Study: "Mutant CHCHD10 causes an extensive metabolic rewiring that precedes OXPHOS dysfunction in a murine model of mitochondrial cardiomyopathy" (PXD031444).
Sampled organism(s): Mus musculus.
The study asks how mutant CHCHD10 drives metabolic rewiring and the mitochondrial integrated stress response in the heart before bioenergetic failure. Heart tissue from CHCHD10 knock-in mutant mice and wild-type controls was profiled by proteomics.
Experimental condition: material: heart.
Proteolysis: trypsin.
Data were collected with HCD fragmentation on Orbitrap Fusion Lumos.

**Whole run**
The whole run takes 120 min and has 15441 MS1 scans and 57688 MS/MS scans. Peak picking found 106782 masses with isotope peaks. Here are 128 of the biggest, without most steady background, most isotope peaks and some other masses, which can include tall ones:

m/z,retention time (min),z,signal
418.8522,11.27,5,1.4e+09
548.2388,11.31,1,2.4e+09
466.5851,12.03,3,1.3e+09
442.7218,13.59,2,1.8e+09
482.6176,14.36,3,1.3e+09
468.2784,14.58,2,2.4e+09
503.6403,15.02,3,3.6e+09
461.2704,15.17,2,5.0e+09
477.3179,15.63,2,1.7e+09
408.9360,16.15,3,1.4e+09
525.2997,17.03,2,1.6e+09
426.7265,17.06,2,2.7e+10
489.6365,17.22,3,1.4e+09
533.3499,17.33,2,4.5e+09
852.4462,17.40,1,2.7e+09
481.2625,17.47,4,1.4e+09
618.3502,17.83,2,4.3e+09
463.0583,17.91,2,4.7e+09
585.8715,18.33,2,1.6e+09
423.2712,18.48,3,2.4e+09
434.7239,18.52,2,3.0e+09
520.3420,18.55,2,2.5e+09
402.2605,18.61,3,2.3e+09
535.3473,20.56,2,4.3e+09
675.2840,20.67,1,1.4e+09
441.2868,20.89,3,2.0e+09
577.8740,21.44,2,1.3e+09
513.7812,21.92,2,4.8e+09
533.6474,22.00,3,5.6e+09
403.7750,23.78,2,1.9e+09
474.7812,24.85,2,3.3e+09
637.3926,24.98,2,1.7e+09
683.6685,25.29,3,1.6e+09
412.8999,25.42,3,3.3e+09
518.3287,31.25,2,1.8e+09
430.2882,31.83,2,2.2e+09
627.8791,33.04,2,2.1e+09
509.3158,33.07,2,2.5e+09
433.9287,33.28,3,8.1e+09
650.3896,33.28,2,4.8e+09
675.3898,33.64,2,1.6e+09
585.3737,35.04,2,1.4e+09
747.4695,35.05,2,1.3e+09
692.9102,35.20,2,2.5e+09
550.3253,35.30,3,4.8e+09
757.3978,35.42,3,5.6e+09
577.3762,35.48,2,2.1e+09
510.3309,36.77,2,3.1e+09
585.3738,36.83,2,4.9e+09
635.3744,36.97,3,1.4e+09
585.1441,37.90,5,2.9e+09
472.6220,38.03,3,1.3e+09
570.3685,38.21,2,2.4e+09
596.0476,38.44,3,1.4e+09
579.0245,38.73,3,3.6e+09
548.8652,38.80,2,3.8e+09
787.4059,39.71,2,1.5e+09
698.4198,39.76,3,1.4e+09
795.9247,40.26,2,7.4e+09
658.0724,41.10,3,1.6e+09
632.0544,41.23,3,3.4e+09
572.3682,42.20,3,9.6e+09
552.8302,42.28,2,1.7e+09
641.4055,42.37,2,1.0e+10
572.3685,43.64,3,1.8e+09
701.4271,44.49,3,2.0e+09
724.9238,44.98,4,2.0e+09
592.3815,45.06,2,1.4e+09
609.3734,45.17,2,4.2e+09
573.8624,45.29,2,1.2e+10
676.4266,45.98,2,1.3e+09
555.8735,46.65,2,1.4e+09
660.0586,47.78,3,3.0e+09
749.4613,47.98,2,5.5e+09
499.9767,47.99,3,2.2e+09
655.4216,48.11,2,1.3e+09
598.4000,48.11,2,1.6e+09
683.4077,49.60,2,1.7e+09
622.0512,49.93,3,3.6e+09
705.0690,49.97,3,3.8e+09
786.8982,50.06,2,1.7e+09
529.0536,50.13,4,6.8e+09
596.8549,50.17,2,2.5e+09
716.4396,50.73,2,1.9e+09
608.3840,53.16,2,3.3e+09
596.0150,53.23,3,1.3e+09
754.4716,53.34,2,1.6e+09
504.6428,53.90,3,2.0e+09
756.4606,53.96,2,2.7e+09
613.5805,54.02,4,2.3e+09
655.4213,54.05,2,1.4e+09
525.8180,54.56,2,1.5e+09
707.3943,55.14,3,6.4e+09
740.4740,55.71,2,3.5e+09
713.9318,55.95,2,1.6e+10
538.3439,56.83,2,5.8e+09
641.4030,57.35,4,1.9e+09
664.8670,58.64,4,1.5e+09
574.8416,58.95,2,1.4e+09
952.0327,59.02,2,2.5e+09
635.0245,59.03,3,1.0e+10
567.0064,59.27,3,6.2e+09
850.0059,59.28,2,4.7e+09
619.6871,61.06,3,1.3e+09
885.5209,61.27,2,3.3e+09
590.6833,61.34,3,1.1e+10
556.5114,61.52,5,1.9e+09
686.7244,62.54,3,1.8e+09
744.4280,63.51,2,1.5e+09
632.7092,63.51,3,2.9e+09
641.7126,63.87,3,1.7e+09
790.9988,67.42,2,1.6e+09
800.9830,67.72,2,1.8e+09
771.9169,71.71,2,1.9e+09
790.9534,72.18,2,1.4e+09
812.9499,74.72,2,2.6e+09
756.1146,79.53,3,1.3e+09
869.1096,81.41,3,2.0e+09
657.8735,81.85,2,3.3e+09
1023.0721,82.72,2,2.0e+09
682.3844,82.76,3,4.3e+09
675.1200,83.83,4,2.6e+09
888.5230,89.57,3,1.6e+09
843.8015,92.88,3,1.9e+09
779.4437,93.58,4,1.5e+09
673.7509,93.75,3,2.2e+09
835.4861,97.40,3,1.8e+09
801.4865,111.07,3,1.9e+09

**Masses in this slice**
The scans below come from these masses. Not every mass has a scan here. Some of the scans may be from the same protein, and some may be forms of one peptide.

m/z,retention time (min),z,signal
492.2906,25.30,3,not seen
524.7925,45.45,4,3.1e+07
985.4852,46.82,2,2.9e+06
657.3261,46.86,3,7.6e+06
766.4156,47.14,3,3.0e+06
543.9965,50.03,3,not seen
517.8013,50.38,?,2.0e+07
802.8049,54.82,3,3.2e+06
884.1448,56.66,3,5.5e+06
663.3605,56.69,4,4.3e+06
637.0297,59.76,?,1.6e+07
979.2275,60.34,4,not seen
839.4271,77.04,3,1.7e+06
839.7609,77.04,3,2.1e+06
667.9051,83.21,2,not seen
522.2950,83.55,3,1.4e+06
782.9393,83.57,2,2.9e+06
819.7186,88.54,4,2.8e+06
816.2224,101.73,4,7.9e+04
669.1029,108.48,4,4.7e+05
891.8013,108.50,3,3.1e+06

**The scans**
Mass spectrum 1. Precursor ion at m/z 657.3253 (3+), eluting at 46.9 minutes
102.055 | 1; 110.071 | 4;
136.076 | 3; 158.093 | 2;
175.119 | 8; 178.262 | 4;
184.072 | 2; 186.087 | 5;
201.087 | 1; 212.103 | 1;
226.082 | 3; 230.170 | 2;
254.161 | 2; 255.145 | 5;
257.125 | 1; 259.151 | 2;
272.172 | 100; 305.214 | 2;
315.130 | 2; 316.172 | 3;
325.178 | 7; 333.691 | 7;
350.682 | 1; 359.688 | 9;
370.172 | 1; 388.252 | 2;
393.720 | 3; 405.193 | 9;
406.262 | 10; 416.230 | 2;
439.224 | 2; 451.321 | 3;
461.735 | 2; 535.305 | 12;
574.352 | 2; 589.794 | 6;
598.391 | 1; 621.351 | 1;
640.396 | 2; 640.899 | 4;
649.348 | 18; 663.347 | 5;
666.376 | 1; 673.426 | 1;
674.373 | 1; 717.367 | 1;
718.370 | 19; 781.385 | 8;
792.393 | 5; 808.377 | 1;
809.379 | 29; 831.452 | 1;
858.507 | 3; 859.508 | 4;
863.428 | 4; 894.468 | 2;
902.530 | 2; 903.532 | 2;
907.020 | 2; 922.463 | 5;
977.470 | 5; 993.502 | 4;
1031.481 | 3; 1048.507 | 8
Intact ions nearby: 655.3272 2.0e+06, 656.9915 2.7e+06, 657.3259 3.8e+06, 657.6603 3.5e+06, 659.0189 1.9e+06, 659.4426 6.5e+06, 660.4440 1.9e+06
Candidates:
1. (+304.21)-TENC(+57.02)IANAEYIDPR (99%)
Labelled peaks: 272.17 y2+, 809.38 b4+, 649.35 b3+, 535.31 b2+, 406.26 b1+, 175.12 y1+, 781.39 a4+, 1048.51 y9+, 922.46 b5+, 663.35 y5+, 977.47 y8+, 792.39 y6+, 255.15 y2-NH3+, 186.09 internal-AN, 993.50 b6+, 863.43 y7+, 136.08 Y immonium, 1031.48 y9-NH3+, 254.16 y2-H2O+, 158.09 y1-NH3+, 894.47 a5+, 305.21 tag ion, 315.13 internal-NAE, 257.13 internal-ANA, 621.35 a3+, 370.17 y3-NH3+, 201.09 internal-AE, 102.06 E immonium

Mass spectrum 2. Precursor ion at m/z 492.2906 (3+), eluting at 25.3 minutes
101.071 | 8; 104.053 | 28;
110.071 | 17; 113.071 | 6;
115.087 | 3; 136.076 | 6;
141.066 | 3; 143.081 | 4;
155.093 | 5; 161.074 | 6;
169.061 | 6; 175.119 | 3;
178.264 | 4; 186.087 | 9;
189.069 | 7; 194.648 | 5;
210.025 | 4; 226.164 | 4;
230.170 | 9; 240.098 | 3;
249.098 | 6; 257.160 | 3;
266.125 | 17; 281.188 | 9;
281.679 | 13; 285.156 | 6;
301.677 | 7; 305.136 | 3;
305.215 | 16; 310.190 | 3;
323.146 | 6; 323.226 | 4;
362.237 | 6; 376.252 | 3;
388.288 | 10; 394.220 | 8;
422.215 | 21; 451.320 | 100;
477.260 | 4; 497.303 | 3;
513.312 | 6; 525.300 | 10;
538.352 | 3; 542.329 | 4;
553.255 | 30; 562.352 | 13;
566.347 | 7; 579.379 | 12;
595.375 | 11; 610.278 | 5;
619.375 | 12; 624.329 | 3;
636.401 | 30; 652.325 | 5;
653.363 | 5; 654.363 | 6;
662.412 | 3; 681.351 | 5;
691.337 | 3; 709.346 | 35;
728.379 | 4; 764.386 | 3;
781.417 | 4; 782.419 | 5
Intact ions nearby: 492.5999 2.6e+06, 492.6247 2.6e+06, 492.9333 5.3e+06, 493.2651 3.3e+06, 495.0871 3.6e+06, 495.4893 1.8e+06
Candidates:
1. (+304.21)-GYQQVGSK(+304.21) (99%)
Labelled peaks: 451.32 y1+, 305.22 tag ion, 595.38 y3+, 525.30 b2+, 101.07 Q immonium, 285.16 internal-QVG, 136.08 Y immonium, 362.24 b1+, 653.36 b3+, 781.42 b4+, 226.16 y1++, 538.35 y2+, 764.39 b4-NH3+, 497.30 a2+

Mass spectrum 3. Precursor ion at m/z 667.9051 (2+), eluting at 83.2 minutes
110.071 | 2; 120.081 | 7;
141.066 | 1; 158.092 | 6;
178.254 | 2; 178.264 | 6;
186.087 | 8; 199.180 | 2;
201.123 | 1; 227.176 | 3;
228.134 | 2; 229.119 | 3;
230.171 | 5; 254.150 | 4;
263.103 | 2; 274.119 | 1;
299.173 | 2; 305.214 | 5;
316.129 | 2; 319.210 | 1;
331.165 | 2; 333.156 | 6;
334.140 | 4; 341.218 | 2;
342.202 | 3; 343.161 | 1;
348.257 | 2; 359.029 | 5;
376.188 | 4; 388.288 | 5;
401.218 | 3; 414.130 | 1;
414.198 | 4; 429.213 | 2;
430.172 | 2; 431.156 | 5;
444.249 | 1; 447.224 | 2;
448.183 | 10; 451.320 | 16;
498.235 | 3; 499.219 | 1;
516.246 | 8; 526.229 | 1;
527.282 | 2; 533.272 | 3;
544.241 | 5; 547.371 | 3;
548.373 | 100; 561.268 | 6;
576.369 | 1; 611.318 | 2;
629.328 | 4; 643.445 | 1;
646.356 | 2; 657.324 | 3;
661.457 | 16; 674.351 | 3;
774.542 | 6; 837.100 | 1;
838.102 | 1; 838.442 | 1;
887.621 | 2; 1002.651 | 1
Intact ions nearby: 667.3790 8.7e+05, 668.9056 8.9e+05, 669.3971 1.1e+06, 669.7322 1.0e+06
Candidates:
1. NAFDLLLPK(+304.21) (99%)
Labelled peaks: 548.37 y2+, 661.46 y3+, 451.32 y1+, 448.18 b4+, 186.09 b2+, 120.08 F immonium, 333.16 b3+, 158.09 a2+, 561.27 b5+, 774.54 y4+, 544.24 b5-NH3+, 305.21 tag ion, 431.16 b4-NH3+, 376.19 internal-FDL, 334.14 internal-AFD, 342.20 internal-DLL, 229.12 internal-DL, 674.35 b6+, 533.27 a5+, 657.32 b6-NH3+, 227.18 internal-LL, 263.10 internal-FD, 316.13 b3-NH3+, 447.22 internal-AFDL, 199.18 internal-LL-CO, 430.17 b4-H2O+, 646.36 a6+, 887.62 y5+, 1002.65 y6+, 643.45 y3-H2O+, 201.12 internal-DL-CO

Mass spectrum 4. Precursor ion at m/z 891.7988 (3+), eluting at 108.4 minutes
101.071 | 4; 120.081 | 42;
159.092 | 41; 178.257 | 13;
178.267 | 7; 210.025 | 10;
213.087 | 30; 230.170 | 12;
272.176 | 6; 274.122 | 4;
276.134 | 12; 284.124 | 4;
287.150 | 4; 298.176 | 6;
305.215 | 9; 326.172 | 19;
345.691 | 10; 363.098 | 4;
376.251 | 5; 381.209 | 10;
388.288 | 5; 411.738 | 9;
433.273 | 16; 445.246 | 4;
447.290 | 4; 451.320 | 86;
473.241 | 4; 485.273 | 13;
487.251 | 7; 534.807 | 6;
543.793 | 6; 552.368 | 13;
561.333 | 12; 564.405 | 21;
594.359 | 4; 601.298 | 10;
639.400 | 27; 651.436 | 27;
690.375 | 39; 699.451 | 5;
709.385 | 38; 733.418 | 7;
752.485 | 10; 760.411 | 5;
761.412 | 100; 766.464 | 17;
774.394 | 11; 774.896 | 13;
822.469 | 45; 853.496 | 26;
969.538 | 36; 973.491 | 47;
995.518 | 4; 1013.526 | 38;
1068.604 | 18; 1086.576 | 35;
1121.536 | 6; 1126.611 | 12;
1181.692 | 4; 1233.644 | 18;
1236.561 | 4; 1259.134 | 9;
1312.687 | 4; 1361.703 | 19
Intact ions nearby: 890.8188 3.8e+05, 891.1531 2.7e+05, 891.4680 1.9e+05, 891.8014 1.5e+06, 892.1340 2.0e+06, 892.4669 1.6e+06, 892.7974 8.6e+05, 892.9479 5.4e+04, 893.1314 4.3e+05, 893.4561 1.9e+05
Candidates:
1. (+304.21)-QQEAPDLFQWLC(+57.02)SDSLK(+304.21) (99%)
Labelled peaks: 761.41 b4+, 451.32 y1+, 973.49 b6+, 120.08 F immonium, 159.09 W immonium, 690.38 b3+, 1013.53 y6+, 1086.58 b7+, 213.09 internal-PD, 651.44 y3+, 853.50 y5+, 564.41 y2+, 326.17 internal-PDL, 1361.70 b9+, 1233.64 b8+, 766.46 y4+, 433.27 b1+, 276.13 internal-FQ, 561.33 b2+, 1126.61 y7+, 601.30 internal-PDLFQ, 305.22 tag ion, 733.42 a4+, 284.12 internal-APD, 101.07 Q immonium, 473.24 internal-PDLF, 363.10 internal-C(+57.02)SD, 1312.69 y8+, 274.12 internal-LC(+57.02), 995.52 y6-H2O+

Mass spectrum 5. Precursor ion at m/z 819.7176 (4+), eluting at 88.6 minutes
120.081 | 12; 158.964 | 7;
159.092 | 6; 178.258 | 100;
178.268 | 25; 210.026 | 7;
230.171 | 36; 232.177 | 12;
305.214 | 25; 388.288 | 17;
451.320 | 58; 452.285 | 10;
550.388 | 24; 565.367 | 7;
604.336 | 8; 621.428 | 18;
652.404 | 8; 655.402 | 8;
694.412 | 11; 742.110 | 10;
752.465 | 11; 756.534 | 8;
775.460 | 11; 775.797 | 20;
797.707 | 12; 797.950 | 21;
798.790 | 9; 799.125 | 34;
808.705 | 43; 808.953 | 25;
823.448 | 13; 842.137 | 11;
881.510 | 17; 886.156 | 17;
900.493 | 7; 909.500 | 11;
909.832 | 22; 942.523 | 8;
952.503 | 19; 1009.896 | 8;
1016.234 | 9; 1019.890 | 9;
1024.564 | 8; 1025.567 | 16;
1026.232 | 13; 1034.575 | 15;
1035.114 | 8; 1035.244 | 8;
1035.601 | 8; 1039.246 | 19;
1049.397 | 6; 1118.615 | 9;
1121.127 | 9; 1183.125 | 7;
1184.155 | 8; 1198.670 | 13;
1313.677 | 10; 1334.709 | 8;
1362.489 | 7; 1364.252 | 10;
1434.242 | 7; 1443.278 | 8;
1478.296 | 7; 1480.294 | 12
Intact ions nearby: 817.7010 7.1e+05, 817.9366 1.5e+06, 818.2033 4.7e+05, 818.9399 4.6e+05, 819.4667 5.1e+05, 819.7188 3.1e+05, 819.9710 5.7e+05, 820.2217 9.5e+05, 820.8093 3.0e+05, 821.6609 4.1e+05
Candidates:
1. (+304.21)-FLEEEVRPLLK(+304.21)PYGN(+0.98)EMAVK(+304.21) (95%)
Labelled peaks: 451.32 y1+, 799.13 b15+++, 305.21 tag ion, 550.39 y2+, 909.83 b18+++ 13C, 775.80 y15+++ 13C, 952.50 b5+, 621.43 y3+, 881.51 y5+, 823.45 b4+, 120.08 F immonium, 909.50 b18+++, 752.47 y4+, 694.41 b3+, 775.46 y15+++, 842.14 b16+++, 1313.68 y9+, 452.29 b1+, 1035.11 y13++, 604.34 b7++, 942.52 b19+++, 756.53 internal-PLLK(+304.21), 565.37 b2+

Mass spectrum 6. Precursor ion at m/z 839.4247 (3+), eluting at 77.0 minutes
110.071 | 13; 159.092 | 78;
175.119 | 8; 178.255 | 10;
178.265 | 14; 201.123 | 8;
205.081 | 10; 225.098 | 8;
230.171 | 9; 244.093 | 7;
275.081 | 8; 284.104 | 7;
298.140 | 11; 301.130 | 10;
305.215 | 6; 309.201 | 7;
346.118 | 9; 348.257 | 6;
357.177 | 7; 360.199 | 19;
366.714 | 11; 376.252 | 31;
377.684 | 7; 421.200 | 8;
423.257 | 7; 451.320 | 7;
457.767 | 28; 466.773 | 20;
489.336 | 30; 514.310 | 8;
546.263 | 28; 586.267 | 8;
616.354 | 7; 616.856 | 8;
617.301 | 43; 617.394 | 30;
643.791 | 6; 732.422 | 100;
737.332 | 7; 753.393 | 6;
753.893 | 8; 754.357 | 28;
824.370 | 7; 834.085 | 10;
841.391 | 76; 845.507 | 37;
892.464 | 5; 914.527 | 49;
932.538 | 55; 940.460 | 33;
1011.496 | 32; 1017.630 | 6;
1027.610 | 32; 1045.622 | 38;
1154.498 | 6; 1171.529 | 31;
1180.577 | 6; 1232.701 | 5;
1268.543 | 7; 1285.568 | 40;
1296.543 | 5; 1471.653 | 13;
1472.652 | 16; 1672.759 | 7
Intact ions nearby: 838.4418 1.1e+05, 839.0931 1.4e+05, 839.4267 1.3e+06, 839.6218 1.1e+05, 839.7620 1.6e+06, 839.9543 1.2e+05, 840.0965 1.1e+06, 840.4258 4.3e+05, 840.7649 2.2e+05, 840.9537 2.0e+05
Candidates:
1. (+304.21)-ALQDISLWNC(+57.02)AVSHAGEQGR (99%)
Labelled peaks: 732.42 b4+, 159.09 W immonium, 841.39 y8+, 932.54 b6+, 914.53 b6-H2O+, 617.30 y6+, 1285.57 y12+, 1045.62 b7+, 845.51 b5+, 940.46 y9+, 1027.61 b7-H2O+, 1011.50 y10+, 1171.53 y11+, 376.25 b1+, 617.39 b3+, 489.34 b2+, 754.36 y7+, 546.26 y5+, 360.20 y3+, 1472.65 y13+ 13C, 1471.65 y13+, 110.07 H immonium, 301.13 internal-WN, 346.12 internal-NC(+57.02)A, 201.12 internal-IS, 586.27 y11++, 421.20 y8++, 175.12 y1+, 275.08 internal-NC(+57.02), 225.10 internal-SH, 737.33 y7-NH3+, 377.68 y7++, 1268.54 y12-NH3+, 824.37 y8-NH3+, 357.18 internal-LQD, 244.09 internal-QD, 1017.63 a7+, 1154.50 y11-NH3+, 305.22 tag ion, 348.26 a1+

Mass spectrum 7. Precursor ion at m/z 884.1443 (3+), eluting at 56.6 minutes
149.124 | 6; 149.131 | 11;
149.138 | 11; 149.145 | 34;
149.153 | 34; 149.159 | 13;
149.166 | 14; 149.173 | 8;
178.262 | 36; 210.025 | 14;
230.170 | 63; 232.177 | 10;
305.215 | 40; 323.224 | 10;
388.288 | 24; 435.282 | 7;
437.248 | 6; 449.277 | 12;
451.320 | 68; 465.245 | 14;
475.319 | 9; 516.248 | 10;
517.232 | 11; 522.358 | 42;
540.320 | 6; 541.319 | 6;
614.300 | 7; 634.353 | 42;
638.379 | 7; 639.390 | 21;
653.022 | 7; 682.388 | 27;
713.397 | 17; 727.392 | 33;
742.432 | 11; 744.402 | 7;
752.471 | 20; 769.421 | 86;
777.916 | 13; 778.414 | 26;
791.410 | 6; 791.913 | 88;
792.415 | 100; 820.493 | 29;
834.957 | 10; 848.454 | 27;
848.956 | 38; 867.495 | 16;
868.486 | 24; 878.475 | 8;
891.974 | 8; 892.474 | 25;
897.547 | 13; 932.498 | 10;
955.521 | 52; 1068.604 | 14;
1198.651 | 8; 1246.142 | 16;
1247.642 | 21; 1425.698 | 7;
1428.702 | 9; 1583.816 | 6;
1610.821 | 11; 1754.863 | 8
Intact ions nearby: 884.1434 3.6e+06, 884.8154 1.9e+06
Candidates:
1. (+304.21)-C(+57.02)K(+304.21)PSGEWEISVSC(+57.02)AK(+304.21) (99%)
Labelled peaks: 792.42 b8++ 13C, 791.91 b8++, 769.42 y4+, 451.32 y1+, 955.52 y6+, 634.35 b6++, 522.36 y2+, 305.22 tag ion, 848.96 b9++ 13C, 727.39 b7++, 848.45 b9++, 682.39 y3+, 868.49 y5+, 1068.60 y7+, 465.25 b1+, 897.55 b2+, 449.28 b2++, 932.50 b11-H2O++, 516.25 internal-WEIS, 891.97 b10++, 878.48 p-NH3+++, 541.32 b4++, 437.25 a1+

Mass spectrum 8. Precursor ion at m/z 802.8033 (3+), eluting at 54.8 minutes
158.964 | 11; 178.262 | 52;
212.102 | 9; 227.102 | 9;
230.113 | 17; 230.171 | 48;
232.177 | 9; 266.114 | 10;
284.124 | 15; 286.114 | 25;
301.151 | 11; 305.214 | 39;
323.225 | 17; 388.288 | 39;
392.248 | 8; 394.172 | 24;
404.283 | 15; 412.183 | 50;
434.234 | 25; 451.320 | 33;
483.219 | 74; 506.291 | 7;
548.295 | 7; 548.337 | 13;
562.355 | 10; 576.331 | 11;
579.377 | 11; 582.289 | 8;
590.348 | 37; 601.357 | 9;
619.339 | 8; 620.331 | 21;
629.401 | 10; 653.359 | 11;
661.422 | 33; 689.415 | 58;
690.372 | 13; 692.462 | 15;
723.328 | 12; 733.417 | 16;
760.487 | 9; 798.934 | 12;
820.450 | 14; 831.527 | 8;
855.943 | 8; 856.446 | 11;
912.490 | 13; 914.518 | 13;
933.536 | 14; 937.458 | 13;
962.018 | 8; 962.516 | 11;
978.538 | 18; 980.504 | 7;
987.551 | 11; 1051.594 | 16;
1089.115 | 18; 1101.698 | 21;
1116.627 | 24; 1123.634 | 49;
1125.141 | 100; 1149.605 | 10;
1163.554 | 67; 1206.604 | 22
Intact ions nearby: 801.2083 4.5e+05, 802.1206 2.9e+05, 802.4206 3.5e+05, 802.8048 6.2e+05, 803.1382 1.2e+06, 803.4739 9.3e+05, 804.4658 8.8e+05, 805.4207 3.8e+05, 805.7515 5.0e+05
Candidates:
1. (+304.21)-SNNISISERPVNVLQK(+304.21) (99%)
Labelled peaks: 305.21 tag ion, 451.32 y1+, 620.33 b3+, 1101.70 y7+, 978.54 b15++, 733.42 b4+, 692.46 y3+, 820.45 b5+, 933.54 b6+, 914.52 b14++, 653.36 b9++, 579.38 y2+, 629.40 y8++, 1149.61 b8+, 562.36 y2-NH3+, 392.25 b1+, 506.29 b2+

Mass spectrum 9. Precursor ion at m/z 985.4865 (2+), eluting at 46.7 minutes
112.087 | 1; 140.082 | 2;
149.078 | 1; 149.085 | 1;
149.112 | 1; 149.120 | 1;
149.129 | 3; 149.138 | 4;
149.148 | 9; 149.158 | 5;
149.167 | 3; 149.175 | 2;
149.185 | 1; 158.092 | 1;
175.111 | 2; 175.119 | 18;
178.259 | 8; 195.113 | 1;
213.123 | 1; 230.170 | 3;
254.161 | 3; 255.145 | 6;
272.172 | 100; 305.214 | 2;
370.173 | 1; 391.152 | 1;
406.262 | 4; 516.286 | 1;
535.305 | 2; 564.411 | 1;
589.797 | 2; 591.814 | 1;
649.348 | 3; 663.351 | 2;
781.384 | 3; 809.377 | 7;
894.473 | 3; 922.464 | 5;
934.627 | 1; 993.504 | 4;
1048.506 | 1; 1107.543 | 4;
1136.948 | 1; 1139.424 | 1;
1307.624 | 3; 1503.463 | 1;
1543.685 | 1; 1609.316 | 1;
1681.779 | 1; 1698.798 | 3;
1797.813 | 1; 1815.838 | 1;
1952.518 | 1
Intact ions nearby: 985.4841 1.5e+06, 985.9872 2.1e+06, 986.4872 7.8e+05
Same neutral mass as scan 1, at another charge and at about the same time. Shared peaks include scan 1's b3+, b4+, b5+, b6+, y1+, y2+, y5+ and y9+.
Candidates:
1. (+304.21)-TENC(+57.02)IANAEYIDPR (99%)
Labelled peaks: 272.17 y2+, 175.12 y1+, 809.38 b4+, 255.15 y2-NH3+, 922.46 b5+, 993.50 b6+, 406.26 b1+, 1107.54 b7+, 1698.80 b12+, 1307.62 b9+, 894.47 a5+, 649.35 b3+, 781.38 a4+, 254.16 y2-H2O+, 535.31 b2+, 663.35 y5+, 305.21 tag ion, 1681.78 b12-NH3+, 158.09 y1-NH3+, 112.09 R-NH3 immonium, 1048.51 y9+, 370.17 y3-NH3+

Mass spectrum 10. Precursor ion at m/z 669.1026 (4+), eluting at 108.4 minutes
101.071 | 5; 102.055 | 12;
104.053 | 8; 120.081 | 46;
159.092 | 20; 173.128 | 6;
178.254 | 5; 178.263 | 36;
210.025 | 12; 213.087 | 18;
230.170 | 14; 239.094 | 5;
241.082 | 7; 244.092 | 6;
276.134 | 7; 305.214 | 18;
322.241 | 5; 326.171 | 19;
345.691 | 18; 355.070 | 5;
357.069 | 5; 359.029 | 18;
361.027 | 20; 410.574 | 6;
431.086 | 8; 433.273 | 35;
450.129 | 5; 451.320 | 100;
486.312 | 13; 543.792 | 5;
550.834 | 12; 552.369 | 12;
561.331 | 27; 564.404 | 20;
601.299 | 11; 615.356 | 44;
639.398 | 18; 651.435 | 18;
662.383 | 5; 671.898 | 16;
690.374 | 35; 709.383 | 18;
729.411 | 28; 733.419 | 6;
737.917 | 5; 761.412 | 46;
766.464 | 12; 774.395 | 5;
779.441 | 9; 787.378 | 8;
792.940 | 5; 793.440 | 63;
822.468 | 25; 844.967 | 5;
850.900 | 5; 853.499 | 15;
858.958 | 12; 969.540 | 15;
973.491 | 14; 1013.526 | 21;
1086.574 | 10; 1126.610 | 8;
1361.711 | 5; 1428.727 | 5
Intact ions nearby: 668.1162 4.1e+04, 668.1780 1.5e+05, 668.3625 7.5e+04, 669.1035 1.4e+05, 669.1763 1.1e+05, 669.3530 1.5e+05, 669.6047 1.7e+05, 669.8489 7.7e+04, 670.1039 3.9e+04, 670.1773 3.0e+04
Same neutral mass as scan 4, in a different charge state and at about the same time. The peaks in common include scan 4's b9+, y1+, y2+, y3+, y4+, y5+, y6+ and y7+.
Candidates:
1. (+304.21)-QQEAPDLFQWLC(+57.02)SDSLK(+304.21) (99%)
Labelled peaks: 451.32 y1+, 120.08 F immonium, 761.41 b4+, 433.27 b1+, 690.37 b3+, 561.33 b2+, 1013.53 y6+, 564.40 y2+, 159.09 W immonium, 326.17 internal-PDL, 651.44 y3+, 305.21 tag ion, 213.09 internal-PD, 853.50 y5+, 973.49 b6+, 102.06 E immonium, 766.46 y4+, 601.30 internal-PDLFQ, 1086.57 b7+, 787.38 internal-PDLFQW, 1126.61 y7+, 276.13 internal-FQ, 733.42 a4+, 662.38 a3+, 1361.71 b9+, 101.07 Q immonium, 450.13 internal-C(+57.02)SDS

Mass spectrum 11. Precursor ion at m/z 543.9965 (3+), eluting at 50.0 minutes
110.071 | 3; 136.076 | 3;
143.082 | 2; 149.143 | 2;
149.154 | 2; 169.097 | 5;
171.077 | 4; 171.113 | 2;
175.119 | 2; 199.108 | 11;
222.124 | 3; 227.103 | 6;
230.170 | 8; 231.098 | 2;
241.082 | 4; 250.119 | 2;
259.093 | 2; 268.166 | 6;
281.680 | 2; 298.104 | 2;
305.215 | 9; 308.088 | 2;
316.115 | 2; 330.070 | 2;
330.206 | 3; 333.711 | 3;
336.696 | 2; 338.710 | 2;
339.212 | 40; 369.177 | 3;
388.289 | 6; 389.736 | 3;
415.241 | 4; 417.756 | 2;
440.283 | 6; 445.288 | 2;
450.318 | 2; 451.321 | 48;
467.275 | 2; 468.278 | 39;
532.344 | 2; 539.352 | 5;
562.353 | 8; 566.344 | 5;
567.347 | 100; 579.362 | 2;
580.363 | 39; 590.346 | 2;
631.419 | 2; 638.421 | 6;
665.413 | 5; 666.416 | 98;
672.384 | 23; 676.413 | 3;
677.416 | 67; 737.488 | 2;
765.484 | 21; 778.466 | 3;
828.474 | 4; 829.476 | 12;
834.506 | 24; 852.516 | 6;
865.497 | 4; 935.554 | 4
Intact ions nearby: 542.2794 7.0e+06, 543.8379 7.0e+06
Candidates:
1. (+304.21)-YVVVSTPEK(+304.21) (99%)
Labelled peaks: 567.35 b2+, 666.42 b3+, 677.42 y3+, 451.32 y1+, 339.21 y3++, 580.36 y2+, 468.28 b1+, 834.51 b5-H2O+, 765.48 b4+, 199.11 internal-TP, 305.22 tag ion, 562.35 y2-H2O+, 852.52 b5+, 440.28 a1+, 227.10 internal-PE, 638.42 a3+, 539.35 a2+, 865.50 y5+, 935.55 b6-H2O+, 330.21 y3-H2O++, 778.47 y4+, 136.08 Y immonium, 389.74 y4++, 737.49 a4+, 281.68 y2-H2O++, 171.11 internal-TP-CO

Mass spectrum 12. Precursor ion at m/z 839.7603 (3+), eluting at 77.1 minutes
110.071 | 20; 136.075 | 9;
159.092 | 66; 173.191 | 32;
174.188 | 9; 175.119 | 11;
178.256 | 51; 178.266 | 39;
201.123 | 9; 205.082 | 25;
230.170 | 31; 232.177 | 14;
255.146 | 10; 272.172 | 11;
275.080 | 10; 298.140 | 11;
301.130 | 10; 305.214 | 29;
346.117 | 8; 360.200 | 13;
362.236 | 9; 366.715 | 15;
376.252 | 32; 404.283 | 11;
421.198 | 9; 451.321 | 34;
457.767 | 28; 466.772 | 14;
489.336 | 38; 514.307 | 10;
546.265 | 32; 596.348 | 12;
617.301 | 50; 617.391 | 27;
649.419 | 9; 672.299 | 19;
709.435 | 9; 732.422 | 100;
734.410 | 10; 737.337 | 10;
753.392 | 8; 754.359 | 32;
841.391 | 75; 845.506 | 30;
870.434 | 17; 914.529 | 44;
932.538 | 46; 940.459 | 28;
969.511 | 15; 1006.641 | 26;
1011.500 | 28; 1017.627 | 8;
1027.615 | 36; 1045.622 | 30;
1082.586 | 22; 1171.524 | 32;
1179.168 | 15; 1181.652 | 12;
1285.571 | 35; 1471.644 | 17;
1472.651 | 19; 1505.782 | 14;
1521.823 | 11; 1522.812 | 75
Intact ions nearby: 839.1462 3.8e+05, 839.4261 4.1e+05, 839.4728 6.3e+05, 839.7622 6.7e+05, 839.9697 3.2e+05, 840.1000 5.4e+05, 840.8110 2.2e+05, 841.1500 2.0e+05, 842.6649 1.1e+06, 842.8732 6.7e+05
Candidates:
1. (+304.21)-ALQDISLWNC(+57.02)AVSHAGEQGR selected as M+1 (99%)
Labelled peaks: 732.42 b4+, 841.39 y8+, 159.09 W immonium, 617.30 y6+, 932.54 b6+, 914.53 b6-H2O+, 489.34 b2+, 1027.62 b7-H2O+, 1285.57 y12+, 754.36 y7+, 1171.52 y11+, 546.27 y5+, 376.25 b1+, 1045.62 b7+, 845.51 b5+, 305.21 tag ion, 1011.50 y10+, 940.46 y9+, 617.39 b3+, 110.07 H immonium, 1472.65 y13+ 13C, 1471.64 y13+, 1505.78 b10+, 360.20 y3+, 175.12 y1+, 275.08 internal-NC(+57.02), 301.13 internal-WN, 737.34 y7-NH3+, 201.12 internal-IS, 421.20 y8++, 346.12 internal-NC(+57.02)A, 1017.63 a7+

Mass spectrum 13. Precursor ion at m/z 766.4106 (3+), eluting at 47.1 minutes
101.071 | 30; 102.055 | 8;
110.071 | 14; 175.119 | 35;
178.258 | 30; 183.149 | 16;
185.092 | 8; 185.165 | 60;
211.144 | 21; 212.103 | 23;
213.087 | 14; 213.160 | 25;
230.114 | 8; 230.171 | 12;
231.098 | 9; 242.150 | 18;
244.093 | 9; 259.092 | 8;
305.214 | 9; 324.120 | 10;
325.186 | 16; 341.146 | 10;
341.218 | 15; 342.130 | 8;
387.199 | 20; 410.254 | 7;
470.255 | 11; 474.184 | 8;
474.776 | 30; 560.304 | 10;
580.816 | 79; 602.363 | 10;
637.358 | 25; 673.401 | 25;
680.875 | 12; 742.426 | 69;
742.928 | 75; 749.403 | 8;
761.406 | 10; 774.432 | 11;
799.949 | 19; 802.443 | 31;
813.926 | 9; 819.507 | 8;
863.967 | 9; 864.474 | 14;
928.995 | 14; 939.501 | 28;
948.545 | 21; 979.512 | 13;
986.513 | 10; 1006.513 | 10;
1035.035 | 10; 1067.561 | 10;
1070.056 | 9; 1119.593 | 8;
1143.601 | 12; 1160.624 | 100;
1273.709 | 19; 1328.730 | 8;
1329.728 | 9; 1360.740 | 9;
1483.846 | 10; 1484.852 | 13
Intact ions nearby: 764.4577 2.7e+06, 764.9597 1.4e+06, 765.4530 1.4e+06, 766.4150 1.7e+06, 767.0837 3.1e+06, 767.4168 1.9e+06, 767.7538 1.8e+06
Candidates:
1. VLQTEENPLLPDEK(+304.21)PDR (90%)
Labelled peaks: 1160.62 y7+, 580.82 y7++, 742.93 y10++ 13C, 742.43 y10++, 185.17 a2+, 175.12 y1+, 474.78 y5++, 101.07 Q immonium, 213.16 b2+, 637.36 y8++, 212.10 internal-NP, 948.55 y5+, 211.14 internal-PL, 387.20 y3+, 1273.71 y8+, 242.15 internal-LQ, 325.19 internal-NPL, 183.15 internal-PL-CO, 341.22 b3+, 864.47 y12++ 13C, 213.09 internal-PD, 1484.85 y10+ 13C, 1143.60 y7-NH3+, 774.43 internal-PDEK(+304.21), 1483.85 y10+, 341.15 internal-ENP, 1006.51 b9-H2O+, 324.12 internal-PDE-H2O, 986.51 internal-PDEK(+304.21)PD, 305.21 tag ion, 231.10 internal-TE, 863.97 y12++, 244.09 internal-EN, 342.13 internal-PDE, 259.09 internal-EE, 230.11 internal-QT, 102.06 E immonium, 474.18 internal-TEEN, 819.51 y4+, 185.09 internal-PD-CO, 410.25 y4++

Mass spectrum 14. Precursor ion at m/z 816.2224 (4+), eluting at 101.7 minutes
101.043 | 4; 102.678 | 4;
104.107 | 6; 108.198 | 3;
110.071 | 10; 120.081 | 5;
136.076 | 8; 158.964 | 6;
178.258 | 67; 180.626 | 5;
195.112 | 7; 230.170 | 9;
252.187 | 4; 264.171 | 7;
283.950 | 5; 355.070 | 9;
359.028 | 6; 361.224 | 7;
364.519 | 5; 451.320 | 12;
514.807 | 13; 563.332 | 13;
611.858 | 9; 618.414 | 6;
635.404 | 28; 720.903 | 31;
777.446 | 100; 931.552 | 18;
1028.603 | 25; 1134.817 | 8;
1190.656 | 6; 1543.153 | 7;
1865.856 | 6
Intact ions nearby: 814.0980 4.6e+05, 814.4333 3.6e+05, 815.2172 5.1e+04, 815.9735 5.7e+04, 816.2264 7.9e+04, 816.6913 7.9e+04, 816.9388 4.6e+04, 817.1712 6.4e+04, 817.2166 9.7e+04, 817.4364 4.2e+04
Candidates:
1. (+304.21)-SLISDLEQLHLPPPPPPPPPQAPSK(+304.21) selected as M+1 (90%)
Labelled peaks: 777.45 b11++, 720.90 b10++, 635.40 y3+, 1028.60 y7+, 931.55 y6+, 514.81 y7++, 563.33 y8++, 451.32 y1+, 110.07 H immonium, 611.86 y9++, 195.11 internal-PP, 1190.66 b8+, 618.41 b3+

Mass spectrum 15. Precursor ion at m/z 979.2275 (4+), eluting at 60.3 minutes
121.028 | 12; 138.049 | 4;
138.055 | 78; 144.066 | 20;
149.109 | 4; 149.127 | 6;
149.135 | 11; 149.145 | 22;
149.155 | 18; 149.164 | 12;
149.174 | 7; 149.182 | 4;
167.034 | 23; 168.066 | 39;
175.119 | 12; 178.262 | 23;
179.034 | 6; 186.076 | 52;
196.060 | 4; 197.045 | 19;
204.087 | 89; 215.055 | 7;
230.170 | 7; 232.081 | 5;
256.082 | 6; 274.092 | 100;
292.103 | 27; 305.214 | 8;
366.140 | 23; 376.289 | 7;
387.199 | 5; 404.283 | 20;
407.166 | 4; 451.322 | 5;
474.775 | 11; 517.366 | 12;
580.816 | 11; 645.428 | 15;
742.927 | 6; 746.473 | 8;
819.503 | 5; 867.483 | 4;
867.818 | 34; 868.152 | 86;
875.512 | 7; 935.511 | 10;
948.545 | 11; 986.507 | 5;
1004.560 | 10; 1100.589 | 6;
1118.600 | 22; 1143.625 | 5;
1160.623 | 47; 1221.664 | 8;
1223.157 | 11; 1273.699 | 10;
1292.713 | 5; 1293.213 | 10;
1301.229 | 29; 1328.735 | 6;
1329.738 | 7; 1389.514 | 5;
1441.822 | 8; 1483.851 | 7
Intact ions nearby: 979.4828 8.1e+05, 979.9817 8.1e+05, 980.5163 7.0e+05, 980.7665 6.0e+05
Candidates:
1. (+304.21)-VLQT(+1312.46)EENPLLPDEK(+304.21)PDR (90%)
Labelled peaks: 274.09 ox NeuAc-H2O, 204.09 ox HexNAc, 868.15 Y0+++ 13C, 138.06 ox HexNAc fragment, 186.08 ox HexNAc-H2O, 1160.62 y7+, 168.07 ox HexNAc-2H2O, 867.82 Y0+++, 1301.23 Y0++, 292.10 ox NeuAc, 366.14 ox HexHexNAc, 1118.60 b7+, 404.28 b1+, 144.07 ox HexNAc fragment, 645.43 b3+, 175.12 y1+, 517.37 b2+, 948.55 y5+, 474.78 y5++, 580.82 y7++, 935.51 Y1+++, 1273.70 y8+, 1004.56 b6+, 746.47 b4+, 1441.82 b10+, 305.21 tag ion, 1329.74 b9+ 13C, 1483.85 y10+, 376.29 a1+, 875.51 b5+, 1328.74 b9+, 1100.59 b7-H2O+, 387.20 y3+, 986.51 internal-PDEK(+304.21)PD, 819.50 y4+

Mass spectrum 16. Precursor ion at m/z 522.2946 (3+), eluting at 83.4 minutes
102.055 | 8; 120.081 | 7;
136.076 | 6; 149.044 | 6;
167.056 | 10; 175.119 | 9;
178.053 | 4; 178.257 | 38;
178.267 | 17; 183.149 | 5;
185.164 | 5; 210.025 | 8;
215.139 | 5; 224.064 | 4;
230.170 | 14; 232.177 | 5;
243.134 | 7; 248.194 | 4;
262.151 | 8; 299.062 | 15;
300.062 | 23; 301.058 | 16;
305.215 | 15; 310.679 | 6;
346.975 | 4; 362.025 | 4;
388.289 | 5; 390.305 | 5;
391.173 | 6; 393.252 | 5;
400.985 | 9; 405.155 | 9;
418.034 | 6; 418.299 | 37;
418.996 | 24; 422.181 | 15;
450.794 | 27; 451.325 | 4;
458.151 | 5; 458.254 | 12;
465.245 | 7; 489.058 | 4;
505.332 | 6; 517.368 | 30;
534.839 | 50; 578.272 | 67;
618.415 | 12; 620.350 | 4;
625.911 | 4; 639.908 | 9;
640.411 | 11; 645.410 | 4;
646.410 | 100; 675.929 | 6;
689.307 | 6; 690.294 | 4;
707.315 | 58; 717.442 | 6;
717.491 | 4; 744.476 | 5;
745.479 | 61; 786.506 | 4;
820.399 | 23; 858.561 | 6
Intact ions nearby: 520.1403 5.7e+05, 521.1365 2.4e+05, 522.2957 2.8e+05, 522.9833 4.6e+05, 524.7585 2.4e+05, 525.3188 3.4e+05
Candidates:
1. (+304.21)-LVEVLEGVC(+57.02)SR (99%)
Labelled peaks: 646.41 b3+, 578.27 y5+, 745.48 b4+, 707.32 y6+, 418.30 b1+, 517.37 b2+, 820.40 y7+, 305.22 tag ion, 422.18 y3+, 618.42 a3+, 405.16 y3-NH3+, 175.12 y1+, 262.15 y2+, 102.06 E immonium, 243.13 internal-LE, 689.31 y6-H2O+, 858.56 b5+, 390.31 a1+, 215.14 internal-LE-CO, 690.29 y6-NH3+

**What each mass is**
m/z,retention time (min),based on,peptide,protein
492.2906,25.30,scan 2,(+304.21)-GYQQVGSK(+304.21),Creld1
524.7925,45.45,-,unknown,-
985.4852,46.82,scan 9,(+304.21)-TENC(+57.02)IANAEYIDPR,Art3
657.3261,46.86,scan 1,(+304.21)-TENC(+57.02)IANAEYIDPR,Art3
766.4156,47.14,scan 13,VLQTEENPLLPDEK(+304.21)PDR,Art3
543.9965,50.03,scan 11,(+304.21)-YVVVSTPEK(+304.21),Bsg
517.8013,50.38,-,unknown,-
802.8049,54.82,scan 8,(+304.21)-SNNISISERPVNVLQK(+304.21),Tbce
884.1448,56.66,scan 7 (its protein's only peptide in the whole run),(+304.21)-C(+57.02)K(+304.21)PSGEWEISVSC(+57.02)AK(+304.21),C4bpa (rests on one peptide)
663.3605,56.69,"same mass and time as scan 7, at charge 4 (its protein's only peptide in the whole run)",(+304.21)-C(+57.02)K(+304.21)PSGEWEISVSC(+57.02)AK(+304.21),C4bpa (rests on one peptide)
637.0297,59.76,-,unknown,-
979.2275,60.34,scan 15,(+304.21)-VLQT(+1312.46)EENPLLPDEK(+304.21)PDR,Art3
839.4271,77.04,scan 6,(+304.21)-ALQDISLWNC(+57.02)AVSHAGEQGR,Tbce
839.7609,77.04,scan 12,(+304.21)-ALQDISLWNC(+57.02)AVSHAGEQGR selected as M+1,Tbce
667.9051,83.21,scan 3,NAFDLLLPK(+304.21),Adsl
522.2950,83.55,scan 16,(+304.21)-LVEVLEGVC(+57.02)SR,Creld1
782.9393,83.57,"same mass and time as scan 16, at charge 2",(+304.21)-LVEVLEGVC(+57.02)SR,Creld1
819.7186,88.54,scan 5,(+304.21)-FLEEEVRPLLK(+304.21)PYGN(+0.98)EMAVK(+304.21),Adsl
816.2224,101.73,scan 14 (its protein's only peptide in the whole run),(+304.21)-SLISDLEQLHLPPPPPPPPPQAPSK(+304.21) selected as M+1,Fblim1 (rests on one peptide)
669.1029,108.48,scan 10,(+304.21)-QQEAPDLFQWLC(+57.02)SDSLK(+304.21),Creld1
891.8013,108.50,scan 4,(+304.21)-QQEAPDLFQWLC(+57.02)SDSLK(+304.21),Creld1

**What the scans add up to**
- Scans 1, 9, 13 and 15: 2 peptides of Ecto-ADP-ribosyltransferase 3 (Art3, Q8R2G4). These scans cover residues 263-276 and 306-322 of its 371 residues.
- Scans 2, 4, 10 and 16: 3 peptides of Protein disulfide isomerase Creld1 (Creld1, Q91XD7). These scans cover residues 90-100, 124-140 and 295-302 of its 420 residues.
- Scans 3 and 5: 2 peptides of Adenylosuccinate lyase (Adsl, P54822). These scans cover residues 126-134 and 460-479 of its 484 residues.
- Scans 6, 8 and 12: 2 peptides of Tubulin-specific chaperone E (Tbce, Q8CIV8). These scans cover residues 128-147 and 239-254 of its 524 residues.